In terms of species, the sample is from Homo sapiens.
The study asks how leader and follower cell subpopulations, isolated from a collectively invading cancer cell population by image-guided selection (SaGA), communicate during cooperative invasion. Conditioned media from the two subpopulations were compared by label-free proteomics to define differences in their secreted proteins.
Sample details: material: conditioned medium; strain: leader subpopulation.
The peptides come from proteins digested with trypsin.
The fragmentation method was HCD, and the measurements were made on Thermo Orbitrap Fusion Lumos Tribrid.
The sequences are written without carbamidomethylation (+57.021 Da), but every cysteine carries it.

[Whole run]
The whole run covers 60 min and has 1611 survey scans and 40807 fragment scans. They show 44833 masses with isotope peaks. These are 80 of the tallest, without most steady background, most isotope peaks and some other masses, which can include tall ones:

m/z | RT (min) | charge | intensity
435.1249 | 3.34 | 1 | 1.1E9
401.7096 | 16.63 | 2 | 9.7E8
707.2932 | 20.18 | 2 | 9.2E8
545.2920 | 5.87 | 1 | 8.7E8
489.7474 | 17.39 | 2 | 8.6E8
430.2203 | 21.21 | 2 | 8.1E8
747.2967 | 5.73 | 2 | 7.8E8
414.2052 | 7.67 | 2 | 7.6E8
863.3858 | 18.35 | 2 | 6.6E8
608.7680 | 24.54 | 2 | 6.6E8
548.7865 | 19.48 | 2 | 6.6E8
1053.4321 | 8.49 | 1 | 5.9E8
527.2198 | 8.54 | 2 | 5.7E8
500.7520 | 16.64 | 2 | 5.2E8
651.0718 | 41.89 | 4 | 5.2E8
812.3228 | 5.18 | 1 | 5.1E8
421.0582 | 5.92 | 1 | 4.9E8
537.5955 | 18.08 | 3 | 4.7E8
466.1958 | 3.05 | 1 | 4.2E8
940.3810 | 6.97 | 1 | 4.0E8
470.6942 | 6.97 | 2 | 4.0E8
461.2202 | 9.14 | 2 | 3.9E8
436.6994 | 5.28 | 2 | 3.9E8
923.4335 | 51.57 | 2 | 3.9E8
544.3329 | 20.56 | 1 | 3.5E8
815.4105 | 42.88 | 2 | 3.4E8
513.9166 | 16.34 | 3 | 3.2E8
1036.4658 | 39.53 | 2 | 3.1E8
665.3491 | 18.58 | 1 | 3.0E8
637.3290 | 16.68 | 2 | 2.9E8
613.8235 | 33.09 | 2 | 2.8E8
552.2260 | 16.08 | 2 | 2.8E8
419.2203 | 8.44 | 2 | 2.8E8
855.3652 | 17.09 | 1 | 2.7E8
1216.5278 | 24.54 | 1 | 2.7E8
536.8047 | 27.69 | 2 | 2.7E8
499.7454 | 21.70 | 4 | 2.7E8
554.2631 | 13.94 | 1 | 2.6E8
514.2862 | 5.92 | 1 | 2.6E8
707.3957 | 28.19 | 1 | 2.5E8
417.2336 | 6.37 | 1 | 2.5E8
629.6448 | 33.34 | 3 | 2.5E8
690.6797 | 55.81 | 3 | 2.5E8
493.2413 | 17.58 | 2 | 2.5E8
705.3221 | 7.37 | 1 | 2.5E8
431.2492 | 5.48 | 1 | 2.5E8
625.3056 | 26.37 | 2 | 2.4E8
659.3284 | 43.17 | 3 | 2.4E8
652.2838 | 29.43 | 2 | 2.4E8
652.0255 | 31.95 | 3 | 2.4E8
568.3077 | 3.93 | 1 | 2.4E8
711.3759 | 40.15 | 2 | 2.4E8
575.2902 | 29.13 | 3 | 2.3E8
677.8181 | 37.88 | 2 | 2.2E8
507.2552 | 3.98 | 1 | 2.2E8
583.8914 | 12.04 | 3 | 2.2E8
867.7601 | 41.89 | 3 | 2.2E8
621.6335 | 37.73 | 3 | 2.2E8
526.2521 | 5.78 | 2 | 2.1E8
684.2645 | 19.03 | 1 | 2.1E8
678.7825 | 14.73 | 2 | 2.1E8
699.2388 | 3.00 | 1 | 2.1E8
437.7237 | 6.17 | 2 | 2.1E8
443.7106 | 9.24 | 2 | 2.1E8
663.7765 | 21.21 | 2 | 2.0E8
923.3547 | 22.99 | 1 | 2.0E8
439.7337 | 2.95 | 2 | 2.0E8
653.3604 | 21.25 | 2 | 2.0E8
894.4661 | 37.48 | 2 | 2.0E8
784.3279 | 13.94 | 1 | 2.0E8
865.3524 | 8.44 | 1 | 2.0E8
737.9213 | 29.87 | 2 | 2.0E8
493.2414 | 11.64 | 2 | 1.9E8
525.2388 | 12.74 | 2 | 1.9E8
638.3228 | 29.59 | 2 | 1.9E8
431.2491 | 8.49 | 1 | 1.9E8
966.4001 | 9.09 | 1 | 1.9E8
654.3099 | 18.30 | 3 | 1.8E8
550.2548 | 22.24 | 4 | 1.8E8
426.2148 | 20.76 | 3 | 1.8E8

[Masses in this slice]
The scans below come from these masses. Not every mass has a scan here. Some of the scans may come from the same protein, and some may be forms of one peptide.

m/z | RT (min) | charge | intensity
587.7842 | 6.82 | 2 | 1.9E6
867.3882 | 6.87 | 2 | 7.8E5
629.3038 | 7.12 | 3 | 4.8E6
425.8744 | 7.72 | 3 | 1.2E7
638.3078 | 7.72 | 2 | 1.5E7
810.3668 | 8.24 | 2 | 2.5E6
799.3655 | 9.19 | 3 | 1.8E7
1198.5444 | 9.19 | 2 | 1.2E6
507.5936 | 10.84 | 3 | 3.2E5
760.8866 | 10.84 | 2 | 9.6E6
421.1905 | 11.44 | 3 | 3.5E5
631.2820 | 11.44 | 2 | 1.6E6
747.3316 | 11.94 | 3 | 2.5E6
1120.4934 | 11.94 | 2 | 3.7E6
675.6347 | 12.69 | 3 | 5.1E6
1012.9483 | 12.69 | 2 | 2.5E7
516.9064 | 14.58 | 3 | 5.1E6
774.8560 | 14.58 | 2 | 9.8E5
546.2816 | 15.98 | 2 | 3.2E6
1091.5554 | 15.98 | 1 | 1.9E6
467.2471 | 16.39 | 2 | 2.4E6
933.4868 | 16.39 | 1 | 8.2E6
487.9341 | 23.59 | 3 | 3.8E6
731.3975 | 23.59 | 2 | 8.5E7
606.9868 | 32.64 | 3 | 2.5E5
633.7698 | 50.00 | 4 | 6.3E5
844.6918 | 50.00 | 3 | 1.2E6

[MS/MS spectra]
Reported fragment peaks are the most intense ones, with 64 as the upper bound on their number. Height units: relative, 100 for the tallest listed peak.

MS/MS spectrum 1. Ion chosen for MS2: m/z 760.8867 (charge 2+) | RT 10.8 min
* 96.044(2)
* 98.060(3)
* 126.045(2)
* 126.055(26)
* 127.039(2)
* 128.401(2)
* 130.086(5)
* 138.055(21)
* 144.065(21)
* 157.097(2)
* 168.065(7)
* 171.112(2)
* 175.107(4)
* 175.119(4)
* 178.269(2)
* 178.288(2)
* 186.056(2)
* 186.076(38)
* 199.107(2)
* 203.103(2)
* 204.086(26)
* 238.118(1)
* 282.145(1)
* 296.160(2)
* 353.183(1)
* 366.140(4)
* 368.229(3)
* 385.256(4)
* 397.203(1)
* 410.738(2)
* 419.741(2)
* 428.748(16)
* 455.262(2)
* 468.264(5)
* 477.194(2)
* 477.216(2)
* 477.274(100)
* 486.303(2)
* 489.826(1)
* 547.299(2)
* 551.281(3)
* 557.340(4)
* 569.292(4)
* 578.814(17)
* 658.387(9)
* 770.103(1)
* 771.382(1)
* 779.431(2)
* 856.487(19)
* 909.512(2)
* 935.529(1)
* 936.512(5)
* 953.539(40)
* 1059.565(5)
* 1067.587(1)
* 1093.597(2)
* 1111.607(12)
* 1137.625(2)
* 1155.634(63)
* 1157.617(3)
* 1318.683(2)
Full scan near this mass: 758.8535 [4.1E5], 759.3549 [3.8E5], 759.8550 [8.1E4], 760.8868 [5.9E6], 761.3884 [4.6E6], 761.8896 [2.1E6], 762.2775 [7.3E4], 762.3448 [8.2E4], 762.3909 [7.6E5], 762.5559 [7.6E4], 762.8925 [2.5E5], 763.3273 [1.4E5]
Peak assignments: 175.12: y1, 385.26: y3, 486.30: y4, 557.34: y5, 658.39: y6, 856.49: y8, 428.75: y8++, 953.54: y9, 477.27: y9++, 203.10: b2, 397.20: b4, 771.38: b8, 368.23: y3-NH3, 419.74: y8-H2O++, 935.53: y9-H2O, 936.51: y9-NH3, 468.26: y9-H2O++, 282.15: b3-H2O, 175.11: a2, 138.06: oxonium HexNAc fragment, 144.07: oxonium HexNAc fragment, 168.07: oxonium HexNAc-2H2O, 186.08: oxonium HexNAc-H2O, 204.09: oxonium HexNAc, 366.14: oxonium HexHexNAc, 1155.63: Y0, 171.11: int(TP-CO), 199.11: int(TP), 296.16: int(TPP), 569.29: int(PPTTAT)
Likeliest peptide: TTPPTTATPIR + O-linked sugar of composition HexNAc1Hex1 (+365.132 Da) (site open)
How sure: 90%
Protein: Fibronectin (FN1, P02751)

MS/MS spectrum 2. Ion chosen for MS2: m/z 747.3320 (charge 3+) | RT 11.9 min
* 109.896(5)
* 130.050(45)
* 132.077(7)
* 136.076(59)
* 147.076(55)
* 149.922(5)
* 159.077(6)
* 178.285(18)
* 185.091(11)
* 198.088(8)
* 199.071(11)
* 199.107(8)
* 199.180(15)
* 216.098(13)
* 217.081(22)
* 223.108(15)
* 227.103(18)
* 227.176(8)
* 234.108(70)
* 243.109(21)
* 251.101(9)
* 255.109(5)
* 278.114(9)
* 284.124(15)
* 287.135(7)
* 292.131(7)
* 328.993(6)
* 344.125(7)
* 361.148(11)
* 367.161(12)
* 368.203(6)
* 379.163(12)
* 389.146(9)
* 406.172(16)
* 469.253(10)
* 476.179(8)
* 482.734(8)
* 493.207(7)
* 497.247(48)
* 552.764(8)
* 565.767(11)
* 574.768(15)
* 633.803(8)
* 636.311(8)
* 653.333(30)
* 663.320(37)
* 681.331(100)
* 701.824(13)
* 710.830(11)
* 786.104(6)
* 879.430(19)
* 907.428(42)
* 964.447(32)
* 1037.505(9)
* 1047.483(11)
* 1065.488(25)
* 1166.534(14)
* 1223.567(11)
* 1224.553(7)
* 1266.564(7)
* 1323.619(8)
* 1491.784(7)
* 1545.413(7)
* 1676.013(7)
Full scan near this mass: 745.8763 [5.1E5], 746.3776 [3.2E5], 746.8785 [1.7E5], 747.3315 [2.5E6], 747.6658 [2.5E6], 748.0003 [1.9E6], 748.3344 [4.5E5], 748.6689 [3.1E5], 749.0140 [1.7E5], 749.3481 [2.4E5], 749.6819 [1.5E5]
Peak assignments: 147.08: y1, 234.11: y2, 368.20: b4, 497.25: b5, 681.33: b7, 907.43: b9, 964.45: b10, 482.73: b10++, 1065.49: b11, 1166.53: b12, 1223.57: b13, 130.05: y1-NH3, 216.10: y2-H2O, 217.08: y2-NH3, 379.16: y3-H2O, 663.32: b7-H2O, 1047.48: b11-H2O, 574.77: b12-H2O++, 710.83: b15-H2O++, 469.25: a5, 653.33: a7, 879.43: a9, 1037.51: a11, 159.08: int(GT), 185.09: int(PS), 199.11: int(EP-CO), 223.11: int(SY-CO), 227.10: int(EP), 243.11: int(NQ), 251.10: int(SY), 278.11: int(YN), 284.12: int(GEP), 287.14: int(TGQ), 292.13: int(QY), 406.17: int(YNQ), 493.21: int(QSYN), 136.08: imm Y
Likeliest peptide: RPGGEPSPEGTTGQSYNQYSQ
How sure: 99%
Protein: Fibronectin (FN1, P02751)

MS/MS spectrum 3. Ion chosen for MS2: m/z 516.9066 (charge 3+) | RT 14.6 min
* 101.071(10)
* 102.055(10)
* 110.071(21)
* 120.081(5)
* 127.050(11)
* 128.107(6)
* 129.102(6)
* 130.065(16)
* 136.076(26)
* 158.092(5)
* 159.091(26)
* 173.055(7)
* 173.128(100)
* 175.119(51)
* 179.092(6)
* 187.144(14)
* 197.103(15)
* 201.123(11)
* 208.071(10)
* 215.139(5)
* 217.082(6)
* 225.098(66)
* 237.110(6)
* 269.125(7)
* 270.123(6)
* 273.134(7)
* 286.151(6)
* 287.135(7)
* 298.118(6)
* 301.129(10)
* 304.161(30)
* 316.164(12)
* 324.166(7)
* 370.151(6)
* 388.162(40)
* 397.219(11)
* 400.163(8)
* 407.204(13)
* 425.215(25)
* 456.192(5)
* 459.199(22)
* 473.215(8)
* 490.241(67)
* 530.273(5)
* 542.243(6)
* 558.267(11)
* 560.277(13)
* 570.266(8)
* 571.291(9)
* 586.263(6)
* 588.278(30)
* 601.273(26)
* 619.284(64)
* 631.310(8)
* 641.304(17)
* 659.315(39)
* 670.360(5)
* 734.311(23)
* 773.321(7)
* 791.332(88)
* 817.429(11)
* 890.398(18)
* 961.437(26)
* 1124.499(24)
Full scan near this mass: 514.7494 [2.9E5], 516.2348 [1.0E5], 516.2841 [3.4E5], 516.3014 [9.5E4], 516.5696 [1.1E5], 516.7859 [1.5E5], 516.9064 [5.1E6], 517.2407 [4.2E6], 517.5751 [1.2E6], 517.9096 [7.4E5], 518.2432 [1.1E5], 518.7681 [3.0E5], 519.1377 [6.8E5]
Peak assignments: 175.12: y1, 304.16: y2, 490.24: y3, 619.28: y4, 734.31: y5, 791.33: y6, 890.40: y7, 961.44: y8, 1124.50: y9, 201.12: b2, 425.22: b4, 588.28: b5, 659.32: b6, 158.09: y1-NH3, 286.15: y2-H2O, 287.14: y2-NH3, 473.22: y3-NH3, 237.11: y3-NH3++, 601.27: y4-H2O, 773.32: y6-H2O, 407.20: b4-H2O, 570.27: b5-H2O, 641.30: b6-H2O, 173.13: a2, 397.22: a4, 173.06: int(GD), 197.10: int(SH-CO), 225.10: int(SH), 273.13: int(HY-CO), 301.13: int(HY), 324.17: int(VSH), 370.15: int(SHY-H2O), 388.16: int(SHY), 459.20: int(SHYA), 102.06: imm E, 110.07: imm H, 136.08: imm Y, 159.09: imm W
Likeliest peptide: TVSHYAVGDEWER
How sure: 99%
Protein: Fibronectin (FN1, P02751)

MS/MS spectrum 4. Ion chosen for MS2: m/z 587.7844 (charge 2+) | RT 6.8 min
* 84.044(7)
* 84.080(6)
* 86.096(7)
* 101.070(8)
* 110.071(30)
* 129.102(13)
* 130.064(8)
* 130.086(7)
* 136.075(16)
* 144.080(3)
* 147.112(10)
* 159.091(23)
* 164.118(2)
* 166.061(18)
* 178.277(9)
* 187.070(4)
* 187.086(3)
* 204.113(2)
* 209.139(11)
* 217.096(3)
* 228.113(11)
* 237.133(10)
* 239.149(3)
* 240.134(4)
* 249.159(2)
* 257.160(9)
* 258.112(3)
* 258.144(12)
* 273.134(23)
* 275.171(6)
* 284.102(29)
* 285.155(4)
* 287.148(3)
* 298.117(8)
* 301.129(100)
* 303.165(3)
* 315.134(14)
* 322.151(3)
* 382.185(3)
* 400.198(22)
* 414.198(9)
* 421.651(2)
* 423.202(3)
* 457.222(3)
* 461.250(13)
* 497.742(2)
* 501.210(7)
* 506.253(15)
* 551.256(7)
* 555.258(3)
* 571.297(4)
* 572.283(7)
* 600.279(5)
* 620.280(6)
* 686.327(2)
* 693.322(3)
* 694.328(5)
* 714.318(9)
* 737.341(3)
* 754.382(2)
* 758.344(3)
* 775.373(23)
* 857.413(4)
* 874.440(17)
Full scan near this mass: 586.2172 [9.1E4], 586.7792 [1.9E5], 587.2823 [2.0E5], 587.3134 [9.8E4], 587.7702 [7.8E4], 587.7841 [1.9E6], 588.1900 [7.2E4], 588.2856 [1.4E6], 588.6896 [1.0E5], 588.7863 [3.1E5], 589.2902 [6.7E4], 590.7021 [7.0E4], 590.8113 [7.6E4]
Peak assignments: 147.11: y1, 275.17: y2, 461.25: y3, 775.37: y6, 874.44: y7, 506.25: y8++, 301.13: b2, 400.20: b3, 457.22: b4, 714.32: b6, 129.10: y1-H2O, 130.09: y1-NH3, 257.16: y2-H2O, 258.14: y2-NH3, 571.30: y4-H2O, 572.28: y4-NH3, 758.34: y6-NH3, 857.41: y7-NH3, 497.74: y8-NH3++, 382.19: b3-H2O, 273.13: a2, 686.33: a6, 187.07: int(GE), 209.14: int(HV-CO), 237.13: int(HV), 414.20: int(VGEQ), 501.21: int(GEQW), 84.04: imm E-H2O, 84.08: imm K-NH3, 101.07: imm Q, 110.07: imm H, 136.08: imm Y, 159.09: imm W
Likeliest peptide: YHVGEQWQK
How sure: 99%
Protein: Fibronectin (FN1, P02751)

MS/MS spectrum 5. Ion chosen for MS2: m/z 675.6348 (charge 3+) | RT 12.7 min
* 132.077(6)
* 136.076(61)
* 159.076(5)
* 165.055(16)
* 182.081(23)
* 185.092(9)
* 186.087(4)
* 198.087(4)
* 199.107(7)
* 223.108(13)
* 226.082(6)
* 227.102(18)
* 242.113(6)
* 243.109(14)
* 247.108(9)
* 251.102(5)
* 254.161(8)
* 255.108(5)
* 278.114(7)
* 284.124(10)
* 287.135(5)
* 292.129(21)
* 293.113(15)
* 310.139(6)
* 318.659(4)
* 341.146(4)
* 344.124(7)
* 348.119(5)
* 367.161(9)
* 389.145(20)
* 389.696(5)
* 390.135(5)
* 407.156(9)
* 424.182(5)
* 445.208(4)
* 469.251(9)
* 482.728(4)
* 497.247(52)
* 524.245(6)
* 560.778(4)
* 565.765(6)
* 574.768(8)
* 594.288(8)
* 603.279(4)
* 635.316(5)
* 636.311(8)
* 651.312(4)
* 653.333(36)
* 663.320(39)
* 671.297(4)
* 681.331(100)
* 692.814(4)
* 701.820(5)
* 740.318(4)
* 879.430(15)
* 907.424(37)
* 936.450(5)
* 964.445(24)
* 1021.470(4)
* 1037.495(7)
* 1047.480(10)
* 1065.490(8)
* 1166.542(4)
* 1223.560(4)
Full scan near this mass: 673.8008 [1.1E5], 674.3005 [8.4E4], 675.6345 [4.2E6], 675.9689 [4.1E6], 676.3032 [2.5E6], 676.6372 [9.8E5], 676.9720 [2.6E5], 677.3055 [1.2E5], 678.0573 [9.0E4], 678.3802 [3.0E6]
Compared with scan 2, this peptide measures about 215.09 Da lighter. Shared peaks include that scan's b5, b7, b9, b10, b10++, b11, b12 and b13.
Peak assignments: 182.08: y1, 310.14: y2, 424.18: y3, 254.16: b2, 497.25: b5, 681.33: b7, 389.70: b8++, 907.42: b9, 964.45: b10, 482.73: b10++, 1065.49: b11, 1166.54: b12, 1223.56: b13, 292.13: y2-H2O, 293.11: y2-NH3, 407.16: y3-NH3, 663.32: b7-H2O, 445.21: b9-H2O++, 1047.48: b11-H2O, 524.25: b11-H2O++, 574.77: b12-H2O++, 603.28: b13-H2O++, 469.25: a5, 653.33: a7, 879.43: a9, 936.45: a10, 1037.50: a11, 159.08: int(GT), 185.09: int(PS), 186.09: int(GQ), 199.11: int(EP-CO), 223.11: int(SY-CO), 227.10: int(EP), 243.11: int(NQ), 251.10: int(SY), 278.11: int(YN), 284.12: int(GEP), 287.14: int(TGQ), 341.15: int(PGGE), 136.08: imm Y
Likeliest peptide: RPGGEPSPEGTTGQSYNQY
How sure: 99%
Protein: Fibronectin (FN1, P02751)

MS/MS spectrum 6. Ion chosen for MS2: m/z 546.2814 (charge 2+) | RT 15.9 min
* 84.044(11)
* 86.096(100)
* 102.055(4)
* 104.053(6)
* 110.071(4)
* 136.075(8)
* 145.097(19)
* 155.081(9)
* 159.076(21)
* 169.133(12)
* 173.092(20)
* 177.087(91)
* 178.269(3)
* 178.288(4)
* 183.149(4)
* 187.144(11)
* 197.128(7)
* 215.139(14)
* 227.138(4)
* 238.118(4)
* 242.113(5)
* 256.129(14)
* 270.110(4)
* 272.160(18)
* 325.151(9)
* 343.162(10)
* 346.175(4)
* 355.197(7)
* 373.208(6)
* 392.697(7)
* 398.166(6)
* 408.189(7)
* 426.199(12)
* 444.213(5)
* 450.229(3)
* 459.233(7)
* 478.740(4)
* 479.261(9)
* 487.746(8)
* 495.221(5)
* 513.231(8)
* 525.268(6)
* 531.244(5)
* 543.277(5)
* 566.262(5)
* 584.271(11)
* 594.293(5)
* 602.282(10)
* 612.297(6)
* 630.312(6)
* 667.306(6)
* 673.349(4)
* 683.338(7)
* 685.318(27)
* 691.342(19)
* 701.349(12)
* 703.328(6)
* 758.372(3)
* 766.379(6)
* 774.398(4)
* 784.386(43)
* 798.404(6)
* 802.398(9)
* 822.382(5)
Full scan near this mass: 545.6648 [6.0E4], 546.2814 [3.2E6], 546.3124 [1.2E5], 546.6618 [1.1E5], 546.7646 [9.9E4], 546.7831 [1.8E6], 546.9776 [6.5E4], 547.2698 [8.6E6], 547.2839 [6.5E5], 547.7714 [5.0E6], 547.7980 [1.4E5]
Peak assignments: 177.09: y2, 197.13: b2, 355.20: b4, 543.28: b6, 630.31: b7, 701.35: b8, 802.40: b9, 159.08: y2-H2O, 272.16: y3-H2O, 373.21: y4-H2O, 525.27: b6-H2O, 612.30: b7-H2O, 683.34: b8-H2O, 784.39: b9-H2O, 169.13: a2, 673.35: a8, 774.40: a9, 145.10: int(AT-CO), 155.08: int(PG), 173.09: int(AT), 187.14: int(TL-CO), 215.14: int(TL), 238.12: int(PGT-H2O), 256.13: int(PGT), 343.16: int(PGTS), 531.24: int(PGTSTS), 86.10: imm L/I
Likeliest peptide: VPGTSTSATLTG
How sure: 99%
Protein: Fibronectin (FN1, P02751)

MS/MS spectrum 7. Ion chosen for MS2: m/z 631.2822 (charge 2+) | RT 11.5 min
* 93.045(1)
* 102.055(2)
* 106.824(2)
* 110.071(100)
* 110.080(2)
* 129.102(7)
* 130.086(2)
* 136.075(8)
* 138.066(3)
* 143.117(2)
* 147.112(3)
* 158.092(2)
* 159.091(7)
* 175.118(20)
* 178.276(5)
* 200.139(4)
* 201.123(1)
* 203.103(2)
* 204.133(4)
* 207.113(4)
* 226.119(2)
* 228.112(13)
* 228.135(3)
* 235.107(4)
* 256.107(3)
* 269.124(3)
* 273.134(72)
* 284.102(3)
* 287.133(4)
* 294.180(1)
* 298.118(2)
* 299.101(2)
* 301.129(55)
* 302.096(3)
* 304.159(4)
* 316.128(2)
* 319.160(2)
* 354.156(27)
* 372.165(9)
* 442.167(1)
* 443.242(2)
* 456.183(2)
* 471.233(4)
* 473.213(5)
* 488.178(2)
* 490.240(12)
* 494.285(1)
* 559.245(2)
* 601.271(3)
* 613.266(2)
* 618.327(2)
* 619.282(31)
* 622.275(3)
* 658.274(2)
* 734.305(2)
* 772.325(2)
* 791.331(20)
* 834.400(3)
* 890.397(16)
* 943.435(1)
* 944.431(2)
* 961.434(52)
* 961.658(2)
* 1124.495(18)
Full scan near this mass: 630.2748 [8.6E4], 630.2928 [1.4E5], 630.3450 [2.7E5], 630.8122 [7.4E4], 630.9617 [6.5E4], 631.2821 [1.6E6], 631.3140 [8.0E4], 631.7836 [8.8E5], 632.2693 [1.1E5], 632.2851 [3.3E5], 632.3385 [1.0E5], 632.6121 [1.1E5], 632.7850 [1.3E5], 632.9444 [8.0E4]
Against scan 3, this peptide measures about 287.15 Da lighter. The peaks in common include scan 3's y2, y3, y4, y5, y6, y7, y8 and y9. Shifted by that mass: that scan's b5 to 301.13 (b2 here), b6 to 372.17 (b3 here).
Peak assignments: 175.12: y1, 304.16: y2, 490.24: y3, 619.28: y4, 734.31: y5, 791.33: y6, 890.40: y7, 961.43: y8, 1124.50: y9, 301.13: b2, 372.17: b3, 471.23: b4, 772.33: b7, 158.09: y1-NH3, 287.13: y2-NH3, 473.21: y3-NH3, 601.27: y4-H2O, 354.16: b3-H2O, 273.13: a2, 443.24: a4, 622.28: p-H2O++, 207.11: int(YA-CO), 228.14: int(AVG), 235.11: int(YA), 298.12: int(EW-H2O), 302.10: int(GDE), 316.13: int(EW), 488.18: int(GDEW), 102.06: imm E, 110.07: imm H, 136.08: imm Y, 159.09: imm W
Likeliest peptide: HYAVGDEWER
How sure: 99%
Protein: Fibronectin (FN1, P02751)

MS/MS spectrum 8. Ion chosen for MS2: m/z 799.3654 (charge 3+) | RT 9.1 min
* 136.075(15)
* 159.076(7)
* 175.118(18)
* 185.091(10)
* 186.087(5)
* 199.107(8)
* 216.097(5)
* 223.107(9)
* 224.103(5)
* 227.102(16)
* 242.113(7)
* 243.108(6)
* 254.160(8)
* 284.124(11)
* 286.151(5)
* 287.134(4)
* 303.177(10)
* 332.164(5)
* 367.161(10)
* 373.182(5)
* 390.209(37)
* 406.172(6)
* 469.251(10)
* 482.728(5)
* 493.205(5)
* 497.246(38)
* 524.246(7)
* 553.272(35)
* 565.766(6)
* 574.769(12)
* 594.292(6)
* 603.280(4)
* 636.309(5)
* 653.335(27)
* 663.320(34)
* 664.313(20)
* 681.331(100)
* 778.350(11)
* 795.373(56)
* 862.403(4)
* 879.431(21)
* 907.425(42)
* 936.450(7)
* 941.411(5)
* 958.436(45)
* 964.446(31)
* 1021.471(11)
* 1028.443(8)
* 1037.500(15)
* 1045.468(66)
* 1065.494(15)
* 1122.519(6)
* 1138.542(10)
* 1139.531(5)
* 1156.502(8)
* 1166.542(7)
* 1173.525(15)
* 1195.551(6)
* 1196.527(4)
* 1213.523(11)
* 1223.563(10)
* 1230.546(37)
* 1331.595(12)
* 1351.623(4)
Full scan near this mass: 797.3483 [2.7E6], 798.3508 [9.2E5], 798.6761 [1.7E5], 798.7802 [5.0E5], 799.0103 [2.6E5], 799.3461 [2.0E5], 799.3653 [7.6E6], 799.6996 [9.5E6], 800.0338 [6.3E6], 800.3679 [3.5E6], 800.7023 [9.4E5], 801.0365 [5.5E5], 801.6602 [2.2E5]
Relative to scan 2, the neutral mass is about 156.10 Da heavier. Recurring here: scan 2's b5, b7, b9, b10, b10++, b11, b12 and b13. Shifted by that mass: that scan's y1 to 303.18 (y2 here), y2 to 390.21 (y3 here).
Peak assignments: 175.12: y1, 303.18: y2, 390.21: y3, 553.27: y4, 795.37: y6, 958.44: y7, 1045.47: y8, 1173.53: y9, 1230.55: y10, 1331.60: y11, 254.16: b2, 497.25: b5, 681.33: b7, 907.43: b9, 964.45: b10, 482.73: b10++, 1065.49: b11, 1166.54: b12, 1223.56: b13, 1351.62: b14, 286.15: y2-NH3, 373.18: y3-NH3, 778.35: y6-NH3, 941.41: y7-NH3, 1028.44: y8-NH3, 1156.50: y9-NH3, 1213.52: y10-NH3, 663.32: b7-H2O, 332.16: b7-H2O++, 524.25: b11-H2O++, 574.77: b12-H2O++, 603.28: b13-H2O++, 469.25: a5, 653.34: a7, 879.43: a9, 936.45: a10, 1037.50: a11, 1138.54: a12, 159.08: int(GT), 185.09: int(PS), 186.09: int(GQ), 199.11: int(EP-CO), 216.10: int(QS), 227.10: int(EP), 243.11: int(NQ), 284.12: int(GEP), 287.13: int(TGQ), 406.17: int(YNQ), 493.21: int(QSYN), 136.08: imm Y
Likeliest peptide: RPGGEPSPEGTTGQSYNQYSQR
How sure: 99%
Protein: Fibronectin (FN1, P02751)

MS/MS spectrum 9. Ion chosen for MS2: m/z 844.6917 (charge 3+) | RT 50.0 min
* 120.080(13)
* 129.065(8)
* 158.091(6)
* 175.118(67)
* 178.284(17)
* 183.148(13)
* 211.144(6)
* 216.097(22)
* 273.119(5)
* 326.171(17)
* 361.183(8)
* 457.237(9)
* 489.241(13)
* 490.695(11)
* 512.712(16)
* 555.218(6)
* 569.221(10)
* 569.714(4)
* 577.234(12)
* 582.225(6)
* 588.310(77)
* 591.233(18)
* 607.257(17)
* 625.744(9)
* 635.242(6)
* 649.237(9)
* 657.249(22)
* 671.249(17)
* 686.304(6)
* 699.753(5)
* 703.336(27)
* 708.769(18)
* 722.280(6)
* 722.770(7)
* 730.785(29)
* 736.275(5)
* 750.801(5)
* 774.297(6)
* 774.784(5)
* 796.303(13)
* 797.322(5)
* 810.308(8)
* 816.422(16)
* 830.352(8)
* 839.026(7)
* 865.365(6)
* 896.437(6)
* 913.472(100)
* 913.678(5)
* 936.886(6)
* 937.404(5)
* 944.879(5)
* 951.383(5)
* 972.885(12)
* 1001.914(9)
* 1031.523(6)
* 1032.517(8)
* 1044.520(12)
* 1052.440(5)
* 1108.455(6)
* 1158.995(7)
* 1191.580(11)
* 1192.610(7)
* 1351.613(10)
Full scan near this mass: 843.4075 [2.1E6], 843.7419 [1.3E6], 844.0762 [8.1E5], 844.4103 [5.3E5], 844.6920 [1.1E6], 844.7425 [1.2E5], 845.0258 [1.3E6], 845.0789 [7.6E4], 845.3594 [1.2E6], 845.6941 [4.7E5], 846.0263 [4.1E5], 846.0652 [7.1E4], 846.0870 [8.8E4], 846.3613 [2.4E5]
Peak assignments: 175.12: y1, 361.18: y3, 489.24: y4, 588.31: y5, 703.34: y6, 816.42: y7, 913.47: y8, 457.24: y8++, 1044.52: y9, 1191.58: y10, 1351.61: y11, 944.88: y15++, 1001.91: y16++, 1108.46: y18++, 1159.00: y19++, 216.10: b2, 158.09: y1-NH3, 273.12: y2-NH3, 686.30: y6-NH3, 896.44: y8-NH3, 750.80: y12-H2O++, 839.03: p-NH3+++, 183.15: int(PI-CO), 211.14: int(PI), 326.17: int(PLD), 120.08: imm F
Likeliest peptide: TNTNVNCPIECFMPLDVQADR + a calcium ion in place of two protons (+37.947 Da) (site open)
How sure: 90%
Protein: Fibronectin (FN1, P02751)

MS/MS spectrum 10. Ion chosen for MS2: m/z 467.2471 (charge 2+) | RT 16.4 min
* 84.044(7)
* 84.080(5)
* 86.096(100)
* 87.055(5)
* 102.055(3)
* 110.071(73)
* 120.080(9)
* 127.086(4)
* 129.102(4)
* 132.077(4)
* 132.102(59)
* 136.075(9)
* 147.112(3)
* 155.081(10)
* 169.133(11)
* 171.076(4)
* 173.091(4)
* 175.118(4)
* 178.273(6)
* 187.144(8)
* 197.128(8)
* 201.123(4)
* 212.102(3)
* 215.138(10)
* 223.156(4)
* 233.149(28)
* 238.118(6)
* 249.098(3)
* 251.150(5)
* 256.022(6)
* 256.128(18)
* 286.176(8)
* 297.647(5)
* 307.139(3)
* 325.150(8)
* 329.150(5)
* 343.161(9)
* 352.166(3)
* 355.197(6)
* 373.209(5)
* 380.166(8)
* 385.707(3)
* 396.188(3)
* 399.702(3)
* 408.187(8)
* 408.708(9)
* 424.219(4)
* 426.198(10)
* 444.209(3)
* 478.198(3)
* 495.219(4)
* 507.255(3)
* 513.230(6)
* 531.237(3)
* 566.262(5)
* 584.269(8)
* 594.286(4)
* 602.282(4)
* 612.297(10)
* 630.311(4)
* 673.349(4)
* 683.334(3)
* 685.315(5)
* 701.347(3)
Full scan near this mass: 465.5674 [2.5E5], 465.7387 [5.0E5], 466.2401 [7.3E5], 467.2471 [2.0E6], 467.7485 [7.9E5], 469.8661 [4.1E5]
Relative to scan 6, this peptide measures about 158.07 Da lighter. The peaks in common include scan 6's b2, b4, b7 and b8.
Peak assignments: 132.10: y1, 233.15: y2, 197.13: b2, 355.20: b4, 630.31: b7, 701.35: b8, 215.14: y2-H2O, 286.18: y3-H2O, 373.21: y4-H2O, 424.22: b5-H2O, 612.30: b7-H2O, 683.33: b8-H2O, 169.13: a2, 673.35: a8, 127.09: int(PG-CO), 155.08: int(PG), 173.09: int(AT), 238.12: int(PGT-H2O), 256.13: int(PGT), 343.16: int(PGTS), 444.21: int(PGTST), 531.24: int(PGTSTS), 86.10: imm L/I
Likeliest peptide: VPGTSTSATL
How sure: 99%
Protein: Fibronectin (FN1, P02751)

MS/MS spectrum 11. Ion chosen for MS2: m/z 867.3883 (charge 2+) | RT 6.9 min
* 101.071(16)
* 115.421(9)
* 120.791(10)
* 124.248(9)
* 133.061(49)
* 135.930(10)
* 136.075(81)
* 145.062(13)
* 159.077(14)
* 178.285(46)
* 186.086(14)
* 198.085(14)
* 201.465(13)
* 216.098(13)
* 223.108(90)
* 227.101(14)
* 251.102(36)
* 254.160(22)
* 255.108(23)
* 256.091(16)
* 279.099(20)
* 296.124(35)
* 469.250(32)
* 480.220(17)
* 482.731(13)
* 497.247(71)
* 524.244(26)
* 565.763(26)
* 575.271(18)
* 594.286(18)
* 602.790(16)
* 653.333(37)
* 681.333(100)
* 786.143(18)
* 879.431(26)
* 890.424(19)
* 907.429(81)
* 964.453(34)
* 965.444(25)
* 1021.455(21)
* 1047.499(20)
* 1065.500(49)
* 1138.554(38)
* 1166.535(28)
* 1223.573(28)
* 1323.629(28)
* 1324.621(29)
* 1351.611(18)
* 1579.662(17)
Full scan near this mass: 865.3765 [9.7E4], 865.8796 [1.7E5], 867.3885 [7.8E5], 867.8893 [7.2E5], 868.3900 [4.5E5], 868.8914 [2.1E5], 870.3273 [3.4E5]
Against scan 5, the neutral mass is about 291.12 Da lighter. The peaks in common include scan 5's b5, b7, b9, b10, b10++, b11, b12 and b13. Shifted by that mass: scan 5's y3 to 133.06 (y1 here).
Peak assignments: 133.06: y1, 296.12: y2, 254.16: b2, 497.25: b5, 681.33: b7, 907.43: b9, 964.45: b10, 482.73: b10++, 1065.50: b11, 1166.54: b12, 1223.57: b13, 1351.61: b14, 279.10: y2-NH3, 480.22: b5-NH3, 1047.50: b11-H2O, 524.24: b11-H2O++, 575.27: b12-NH3++, 469.25: a5, 653.33: a7, 879.43: a9, 1138.55: a12, 1323.63: a14, 159.08: int(GT), 186.09: int(GQ), 216.10: int(QS), 223.11: int(SY-CO), 251.10: int(SY), 101.07: imm Q, 136.08: imm Y, 1324.62: a14 isotope
Likeliest peptide: RPGGEPSPEGTTGQSYN
How sure: 99%
Protein: Fibronectin (FN1, P02751)

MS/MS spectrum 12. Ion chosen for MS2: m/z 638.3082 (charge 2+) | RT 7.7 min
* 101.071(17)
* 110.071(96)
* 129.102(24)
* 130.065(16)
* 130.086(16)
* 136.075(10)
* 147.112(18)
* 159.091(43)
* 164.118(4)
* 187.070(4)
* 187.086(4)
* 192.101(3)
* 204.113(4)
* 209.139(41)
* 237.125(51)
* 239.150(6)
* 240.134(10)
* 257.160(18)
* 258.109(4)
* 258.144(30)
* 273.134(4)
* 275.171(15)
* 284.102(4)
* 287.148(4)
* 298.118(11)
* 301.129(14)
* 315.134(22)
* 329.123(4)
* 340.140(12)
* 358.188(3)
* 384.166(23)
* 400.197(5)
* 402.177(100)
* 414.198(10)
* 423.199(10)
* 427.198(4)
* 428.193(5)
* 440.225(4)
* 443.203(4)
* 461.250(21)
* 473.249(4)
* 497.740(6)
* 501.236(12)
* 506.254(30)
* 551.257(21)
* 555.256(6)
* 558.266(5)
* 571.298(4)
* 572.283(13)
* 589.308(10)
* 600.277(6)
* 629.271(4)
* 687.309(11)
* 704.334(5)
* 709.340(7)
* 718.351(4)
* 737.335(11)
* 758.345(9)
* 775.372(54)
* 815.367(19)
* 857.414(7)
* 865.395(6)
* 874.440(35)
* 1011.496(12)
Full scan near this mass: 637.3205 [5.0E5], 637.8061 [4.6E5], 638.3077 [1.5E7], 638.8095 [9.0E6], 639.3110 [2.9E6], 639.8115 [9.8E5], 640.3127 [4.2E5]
Against scan 4, the neutral mass is about 101.05 Da heavier. Recurring here: that scan's y1, y2, y3, y6, y7 and y8++. Shifted by that mass: scan 4's b2 to 402.18 (b3 here), b4 to 558.27 (b5 here), b6 to 815.37 (b7 here).
Peak assignments: 147.11: y1, 275.17: y2, 461.25: y3, 589.31: y4, 718.35: y5, 775.37: y6, 874.44: y7, 1011.50: y8, 506.25: y8++, 402.18: b3, 558.27: b5, 687.31: b6, 815.37: b7, 129.10: y1-H2O, 130.09: y1-NH3, 257.16: y2-H2O, 258.14: y2-NH3, 571.30: y4-H2O, 572.28: y4-NH3, 758.35: y6-NH3, 857.41: y7-NH3, 497.74: y8-NH3++, 384.17: b3-H2O, 237.13: a2, 187.07: int(GE), 258.11: int(EQ), 273.13: int(YH-CO), 301.13: int(YH), 400.20: int(YHV), 414.20: int(VGEQ), 423.20: int(HVGE), 443.20: int(QWQ), 101.07: imm Q, 110.07: imm H, 136.08: imm Y, 159.09: imm W
Likeliest peptide: TYHVGEQWQK
How sure: 99%
Protein: Fibronectin (FN1, P02751)

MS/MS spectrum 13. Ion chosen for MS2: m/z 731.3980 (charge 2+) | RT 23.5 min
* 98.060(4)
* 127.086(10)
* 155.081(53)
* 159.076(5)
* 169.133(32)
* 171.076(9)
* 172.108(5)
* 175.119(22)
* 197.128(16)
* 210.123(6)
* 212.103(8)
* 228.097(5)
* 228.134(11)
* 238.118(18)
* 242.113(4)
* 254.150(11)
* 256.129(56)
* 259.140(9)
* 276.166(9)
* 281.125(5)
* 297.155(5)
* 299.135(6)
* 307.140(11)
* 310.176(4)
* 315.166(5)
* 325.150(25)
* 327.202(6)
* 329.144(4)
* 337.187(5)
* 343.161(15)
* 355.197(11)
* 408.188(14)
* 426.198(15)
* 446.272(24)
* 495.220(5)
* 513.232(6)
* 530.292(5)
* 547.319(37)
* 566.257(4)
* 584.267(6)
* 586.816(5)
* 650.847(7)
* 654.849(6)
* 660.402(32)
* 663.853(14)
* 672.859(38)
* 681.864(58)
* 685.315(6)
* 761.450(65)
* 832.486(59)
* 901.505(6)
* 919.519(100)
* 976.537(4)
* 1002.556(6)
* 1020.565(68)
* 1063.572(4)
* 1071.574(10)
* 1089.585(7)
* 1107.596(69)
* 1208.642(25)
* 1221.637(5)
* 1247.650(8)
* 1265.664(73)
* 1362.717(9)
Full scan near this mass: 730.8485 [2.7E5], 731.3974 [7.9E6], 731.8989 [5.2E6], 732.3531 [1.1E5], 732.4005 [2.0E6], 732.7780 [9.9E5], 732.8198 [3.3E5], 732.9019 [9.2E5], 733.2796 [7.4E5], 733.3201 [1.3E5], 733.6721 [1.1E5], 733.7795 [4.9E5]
Relative to scan 6, this peptide measures about 370.23 Da heavier. Shared peaks include that scan's b2 and b4. Shifted by that mass: that scan's y2 to 547.32 (y5 here).
Peak assignments: 175.12: y1, 276.17: y2, 446.27: y4, 547.32: y5, 660.40: y6, 761.45: y7, 832.49: y8, 919.52: y9, 1020.57: y10, 1107.60: y11, 1208.64: y12, 1265.66: y13, 1362.72: y14, 681.86: y14++, 197.13: b2, 254.15: b3, 355.20: b4, 259.14: y2-NH3, 530.29: y5-NH3, 901.51: y9-H2O, 1002.56: y10-H2O, 1089.59: y11-H2O, 1247.65: y13-H2O, 672.86: y14-H2O++, 337.19: b4-H2O, 169.13: a2, 327.20: a4, 127.09: int(PG-CO), 155.08: int(PG), 159.08: int(GT), 238.12: int(PGT-H2O), 256.13: int(PGT), 343.16: int(PGTS)
Likeliest peptide: VPGTSTSATLTGLTR
How sure: 99%
Protein: Fibronectin (FN1, P02751)

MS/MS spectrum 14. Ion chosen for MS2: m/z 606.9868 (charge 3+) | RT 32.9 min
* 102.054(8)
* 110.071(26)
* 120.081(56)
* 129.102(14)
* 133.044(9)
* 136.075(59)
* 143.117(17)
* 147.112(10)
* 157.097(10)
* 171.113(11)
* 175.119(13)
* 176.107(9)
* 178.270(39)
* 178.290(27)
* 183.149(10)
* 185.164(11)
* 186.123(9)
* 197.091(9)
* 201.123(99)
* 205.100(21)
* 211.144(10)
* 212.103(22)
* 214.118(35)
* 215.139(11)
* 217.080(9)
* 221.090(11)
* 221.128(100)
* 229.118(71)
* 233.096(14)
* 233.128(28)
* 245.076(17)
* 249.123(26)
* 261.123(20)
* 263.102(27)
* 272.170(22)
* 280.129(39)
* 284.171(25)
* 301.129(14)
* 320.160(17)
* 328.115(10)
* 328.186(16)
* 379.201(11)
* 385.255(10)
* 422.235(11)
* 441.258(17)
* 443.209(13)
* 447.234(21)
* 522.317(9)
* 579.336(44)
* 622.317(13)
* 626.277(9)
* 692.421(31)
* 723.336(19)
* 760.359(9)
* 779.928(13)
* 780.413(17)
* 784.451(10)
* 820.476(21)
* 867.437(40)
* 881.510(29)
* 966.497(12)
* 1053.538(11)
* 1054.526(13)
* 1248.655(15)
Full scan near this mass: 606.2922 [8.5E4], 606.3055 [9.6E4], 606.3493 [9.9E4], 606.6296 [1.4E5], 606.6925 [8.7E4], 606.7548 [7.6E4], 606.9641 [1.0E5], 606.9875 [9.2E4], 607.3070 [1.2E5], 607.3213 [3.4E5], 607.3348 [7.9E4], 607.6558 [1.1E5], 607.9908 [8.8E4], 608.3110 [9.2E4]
Peak assignments: 175.12: y1, 272.17: y2, 385.26: y3, 522.32: y4, 579.34: y5, 692.42: y6, 820.48: y7, 1248.66: y11, 779.93: y14++, 261.12: b2, 233.13: a2, 626.28: int(PNVGEE), 102.05: imm E, 110.07: imm H, 136.08: imm Y
Likeliest peptide: YPPNVGEEIQIGHIPR
How sure: 99%
Protein: Fibronectin (FN1, P02751)

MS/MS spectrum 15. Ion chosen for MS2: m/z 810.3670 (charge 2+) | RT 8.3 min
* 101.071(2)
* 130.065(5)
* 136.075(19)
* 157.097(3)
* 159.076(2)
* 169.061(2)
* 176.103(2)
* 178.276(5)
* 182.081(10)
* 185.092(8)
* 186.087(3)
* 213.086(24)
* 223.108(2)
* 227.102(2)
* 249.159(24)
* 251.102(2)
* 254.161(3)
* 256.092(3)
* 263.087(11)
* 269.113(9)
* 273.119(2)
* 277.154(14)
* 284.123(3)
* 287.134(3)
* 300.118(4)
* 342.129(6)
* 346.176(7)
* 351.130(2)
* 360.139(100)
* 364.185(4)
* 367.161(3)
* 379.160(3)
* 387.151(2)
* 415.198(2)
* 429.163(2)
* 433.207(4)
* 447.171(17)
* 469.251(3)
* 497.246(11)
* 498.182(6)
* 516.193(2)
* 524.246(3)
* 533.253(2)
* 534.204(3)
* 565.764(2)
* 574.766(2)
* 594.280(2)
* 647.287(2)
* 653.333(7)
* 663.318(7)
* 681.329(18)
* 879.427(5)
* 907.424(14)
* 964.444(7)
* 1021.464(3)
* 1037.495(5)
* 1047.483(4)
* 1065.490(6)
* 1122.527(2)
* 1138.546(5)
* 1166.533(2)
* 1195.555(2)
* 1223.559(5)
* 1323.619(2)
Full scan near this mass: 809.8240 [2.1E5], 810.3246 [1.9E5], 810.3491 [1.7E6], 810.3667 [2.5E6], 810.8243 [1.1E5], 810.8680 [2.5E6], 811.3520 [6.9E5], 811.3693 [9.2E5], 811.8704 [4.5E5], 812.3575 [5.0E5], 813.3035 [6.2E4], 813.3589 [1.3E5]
Against scan 11, this peptide measures about 114.04 Da lighter. The peaks in common include that scan's b2, b5, b7, b9, b10, b11, b12 and b13. Moved by the same mass: that scan's y2 to 182.08 (y1 here).
Peak assignments: 182.08: y1, 269.11: y2, 254.16: b2, 497.25: b5, 681.33: b7, 907.42: b9, 964.44: b10, 1065.49: b11, 533.25: b11++, 1166.53: b12, 1223.56: b13, 251.10: y2-H2O, 379.16: y3-H2O, 663.32: b7-H2O, 1047.48: b11-H2O, 524.25: b11-H2O++, 574.77: b12-H2O++, 469.25: a5, 653.33: a7, 879.43: a9, 1037.50: a11, 1138.55: a12, 273.12: int(GQS), 284.12: int(GEP), 287.13: int(TGQ), 101.07: imm Q, 136.08: imm Y
Likeliest peptide: RPGGEPSPEGTTGQSY
How sure: 99%
Protein: Fibronectin (FN1, P02751)

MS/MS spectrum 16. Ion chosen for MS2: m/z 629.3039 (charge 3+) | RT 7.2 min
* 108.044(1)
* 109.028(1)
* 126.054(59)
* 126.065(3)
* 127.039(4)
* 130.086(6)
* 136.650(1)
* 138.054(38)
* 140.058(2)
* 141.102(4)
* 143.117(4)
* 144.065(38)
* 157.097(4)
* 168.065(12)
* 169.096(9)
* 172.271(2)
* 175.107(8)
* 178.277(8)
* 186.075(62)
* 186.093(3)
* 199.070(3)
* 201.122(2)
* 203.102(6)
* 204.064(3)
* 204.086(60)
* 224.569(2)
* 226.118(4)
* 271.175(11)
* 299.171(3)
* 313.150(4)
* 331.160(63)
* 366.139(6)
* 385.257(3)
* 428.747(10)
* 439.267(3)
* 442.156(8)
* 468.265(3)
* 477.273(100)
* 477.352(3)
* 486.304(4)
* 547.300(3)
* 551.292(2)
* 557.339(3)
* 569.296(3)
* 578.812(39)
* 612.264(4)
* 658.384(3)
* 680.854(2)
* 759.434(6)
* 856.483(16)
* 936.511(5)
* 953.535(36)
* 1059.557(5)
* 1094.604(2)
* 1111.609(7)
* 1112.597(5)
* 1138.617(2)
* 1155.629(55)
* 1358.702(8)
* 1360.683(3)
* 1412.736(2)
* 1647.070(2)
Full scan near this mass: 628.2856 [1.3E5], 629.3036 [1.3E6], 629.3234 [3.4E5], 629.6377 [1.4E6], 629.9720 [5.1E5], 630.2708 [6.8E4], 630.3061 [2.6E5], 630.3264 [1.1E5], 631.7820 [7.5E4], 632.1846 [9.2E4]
Peak assignments: 385.26: y3, 486.30: y4, 557.34: y5, 658.38: y6, 759.43: y7, 856.48: y8, 428.75: y8++, 953.54: y9, 477.27: y9++, 203.10: b2, 271.18: y2-NH3, 936.51: y9-NH3, 468.27: y9-H2O++, 175.11: a2, 138.05: oxonium HexNAc fragment, 144.07: oxonium HexNAc fragment, 168.07: oxonium HexNAc-2H2O, 186.08: oxonium HexNAc-H2O, 204.09: oxonium HexNAc, 366.14: oxonium HexHexNAc, 1155.63: Y0, 1358.70: Y1
Likeliest peptide: TTPPTTATPIR, carrying O-linked sugar of composition HexNAc2Hex2 (+730.264 Da) at an undetermined site
How sure: 90%
Protein: Fibronectin (FN1, P02751)

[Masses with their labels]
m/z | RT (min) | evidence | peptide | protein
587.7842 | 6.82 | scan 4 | YHVGEQWQK | FN1
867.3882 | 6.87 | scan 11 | RPGGEPSPEGTTGQSYN | FN1
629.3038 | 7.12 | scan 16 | TTPPTTATPIR, carrying O-linked sugar of composition HexNAc2Hex2 (+730.264 Da) at an undetermined site | FN1
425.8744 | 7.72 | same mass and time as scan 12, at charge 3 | TYHVGEQWQK | FN1
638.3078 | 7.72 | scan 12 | TYHVGEQWQK | FN1
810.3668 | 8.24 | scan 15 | RPGGEPSPEGTTGQSY | FN1
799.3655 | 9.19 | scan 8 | RPGGEPSPEGTTGQSYNQYSQR | FN1
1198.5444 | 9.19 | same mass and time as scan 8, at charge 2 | RPGGEPSPEGTTGQSYNQYSQR | FN1
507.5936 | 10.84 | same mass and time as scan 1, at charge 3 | TTPPTTATPIR, carrying O-linked sugar of composition HexNAc1Hex1 (+365.132 Da) at an undetermined site | FN1
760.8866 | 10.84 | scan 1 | TTPPTTATPIR, carrying O-linked sugar of composition HexNAc1Hex1 (+365.132 Da) at an undetermined site | FN1
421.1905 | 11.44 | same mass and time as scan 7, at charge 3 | HYAVGDEWER | FN1
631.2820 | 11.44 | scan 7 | HYAVGDEWER | FN1
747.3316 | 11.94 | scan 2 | RPGGEPSPEGTTGQSYNQYSQ | FN1
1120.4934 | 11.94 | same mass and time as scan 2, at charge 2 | RPGGEPSPEGTTGQSYNQYSQ | FN1
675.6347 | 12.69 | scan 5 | RPGGEPSPEGTTGQSYNQY | FN1
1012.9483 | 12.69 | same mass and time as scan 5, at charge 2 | RPGGEPSPEGTTGQSYNQY | FN1
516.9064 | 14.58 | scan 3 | TVSHYAVGDEWER | FN1
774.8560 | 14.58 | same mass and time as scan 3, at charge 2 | TVSHYAVGDEWER | FN1
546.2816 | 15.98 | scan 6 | VPGTSTSATLTG | FN1
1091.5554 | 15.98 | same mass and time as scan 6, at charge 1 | VPGTSTSATLTG | FN1
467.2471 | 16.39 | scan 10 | VPGTSTSATL | FN1
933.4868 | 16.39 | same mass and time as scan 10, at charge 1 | VPGTSTSATL | FN1
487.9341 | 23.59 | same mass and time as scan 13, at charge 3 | VPGTSTSATLTGLTR | FN1
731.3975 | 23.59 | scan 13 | VPGTSTSATLTGLTR | FN1
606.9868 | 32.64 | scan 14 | YPPNVGEEIQIGHIPR | FN1
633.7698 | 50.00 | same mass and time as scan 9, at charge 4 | TNTNVNCPIECFMPLDVQADR and a calcium ion in place of two protons (+37.947 Da), position not fixed by the fragments | FN1
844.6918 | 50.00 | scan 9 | TNTNVNCPIECFMPLDVQADR with a calcium ion in place of two protons (+37.947 Da); the site is not settled | FN1

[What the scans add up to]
- Scans 1, 2, 3, 4, 5, 6, 7, 8, 9, 10, 11, 12, 13, 14, 15 and 16: 15 peptides of Fibronectin (FN1, P02751). These scans cover residues 2151-2161, 2167-2182, 2241-2255, 2302-2314, 2392-2401, 2426-2447 and 2452-2472 of its 2477 residues.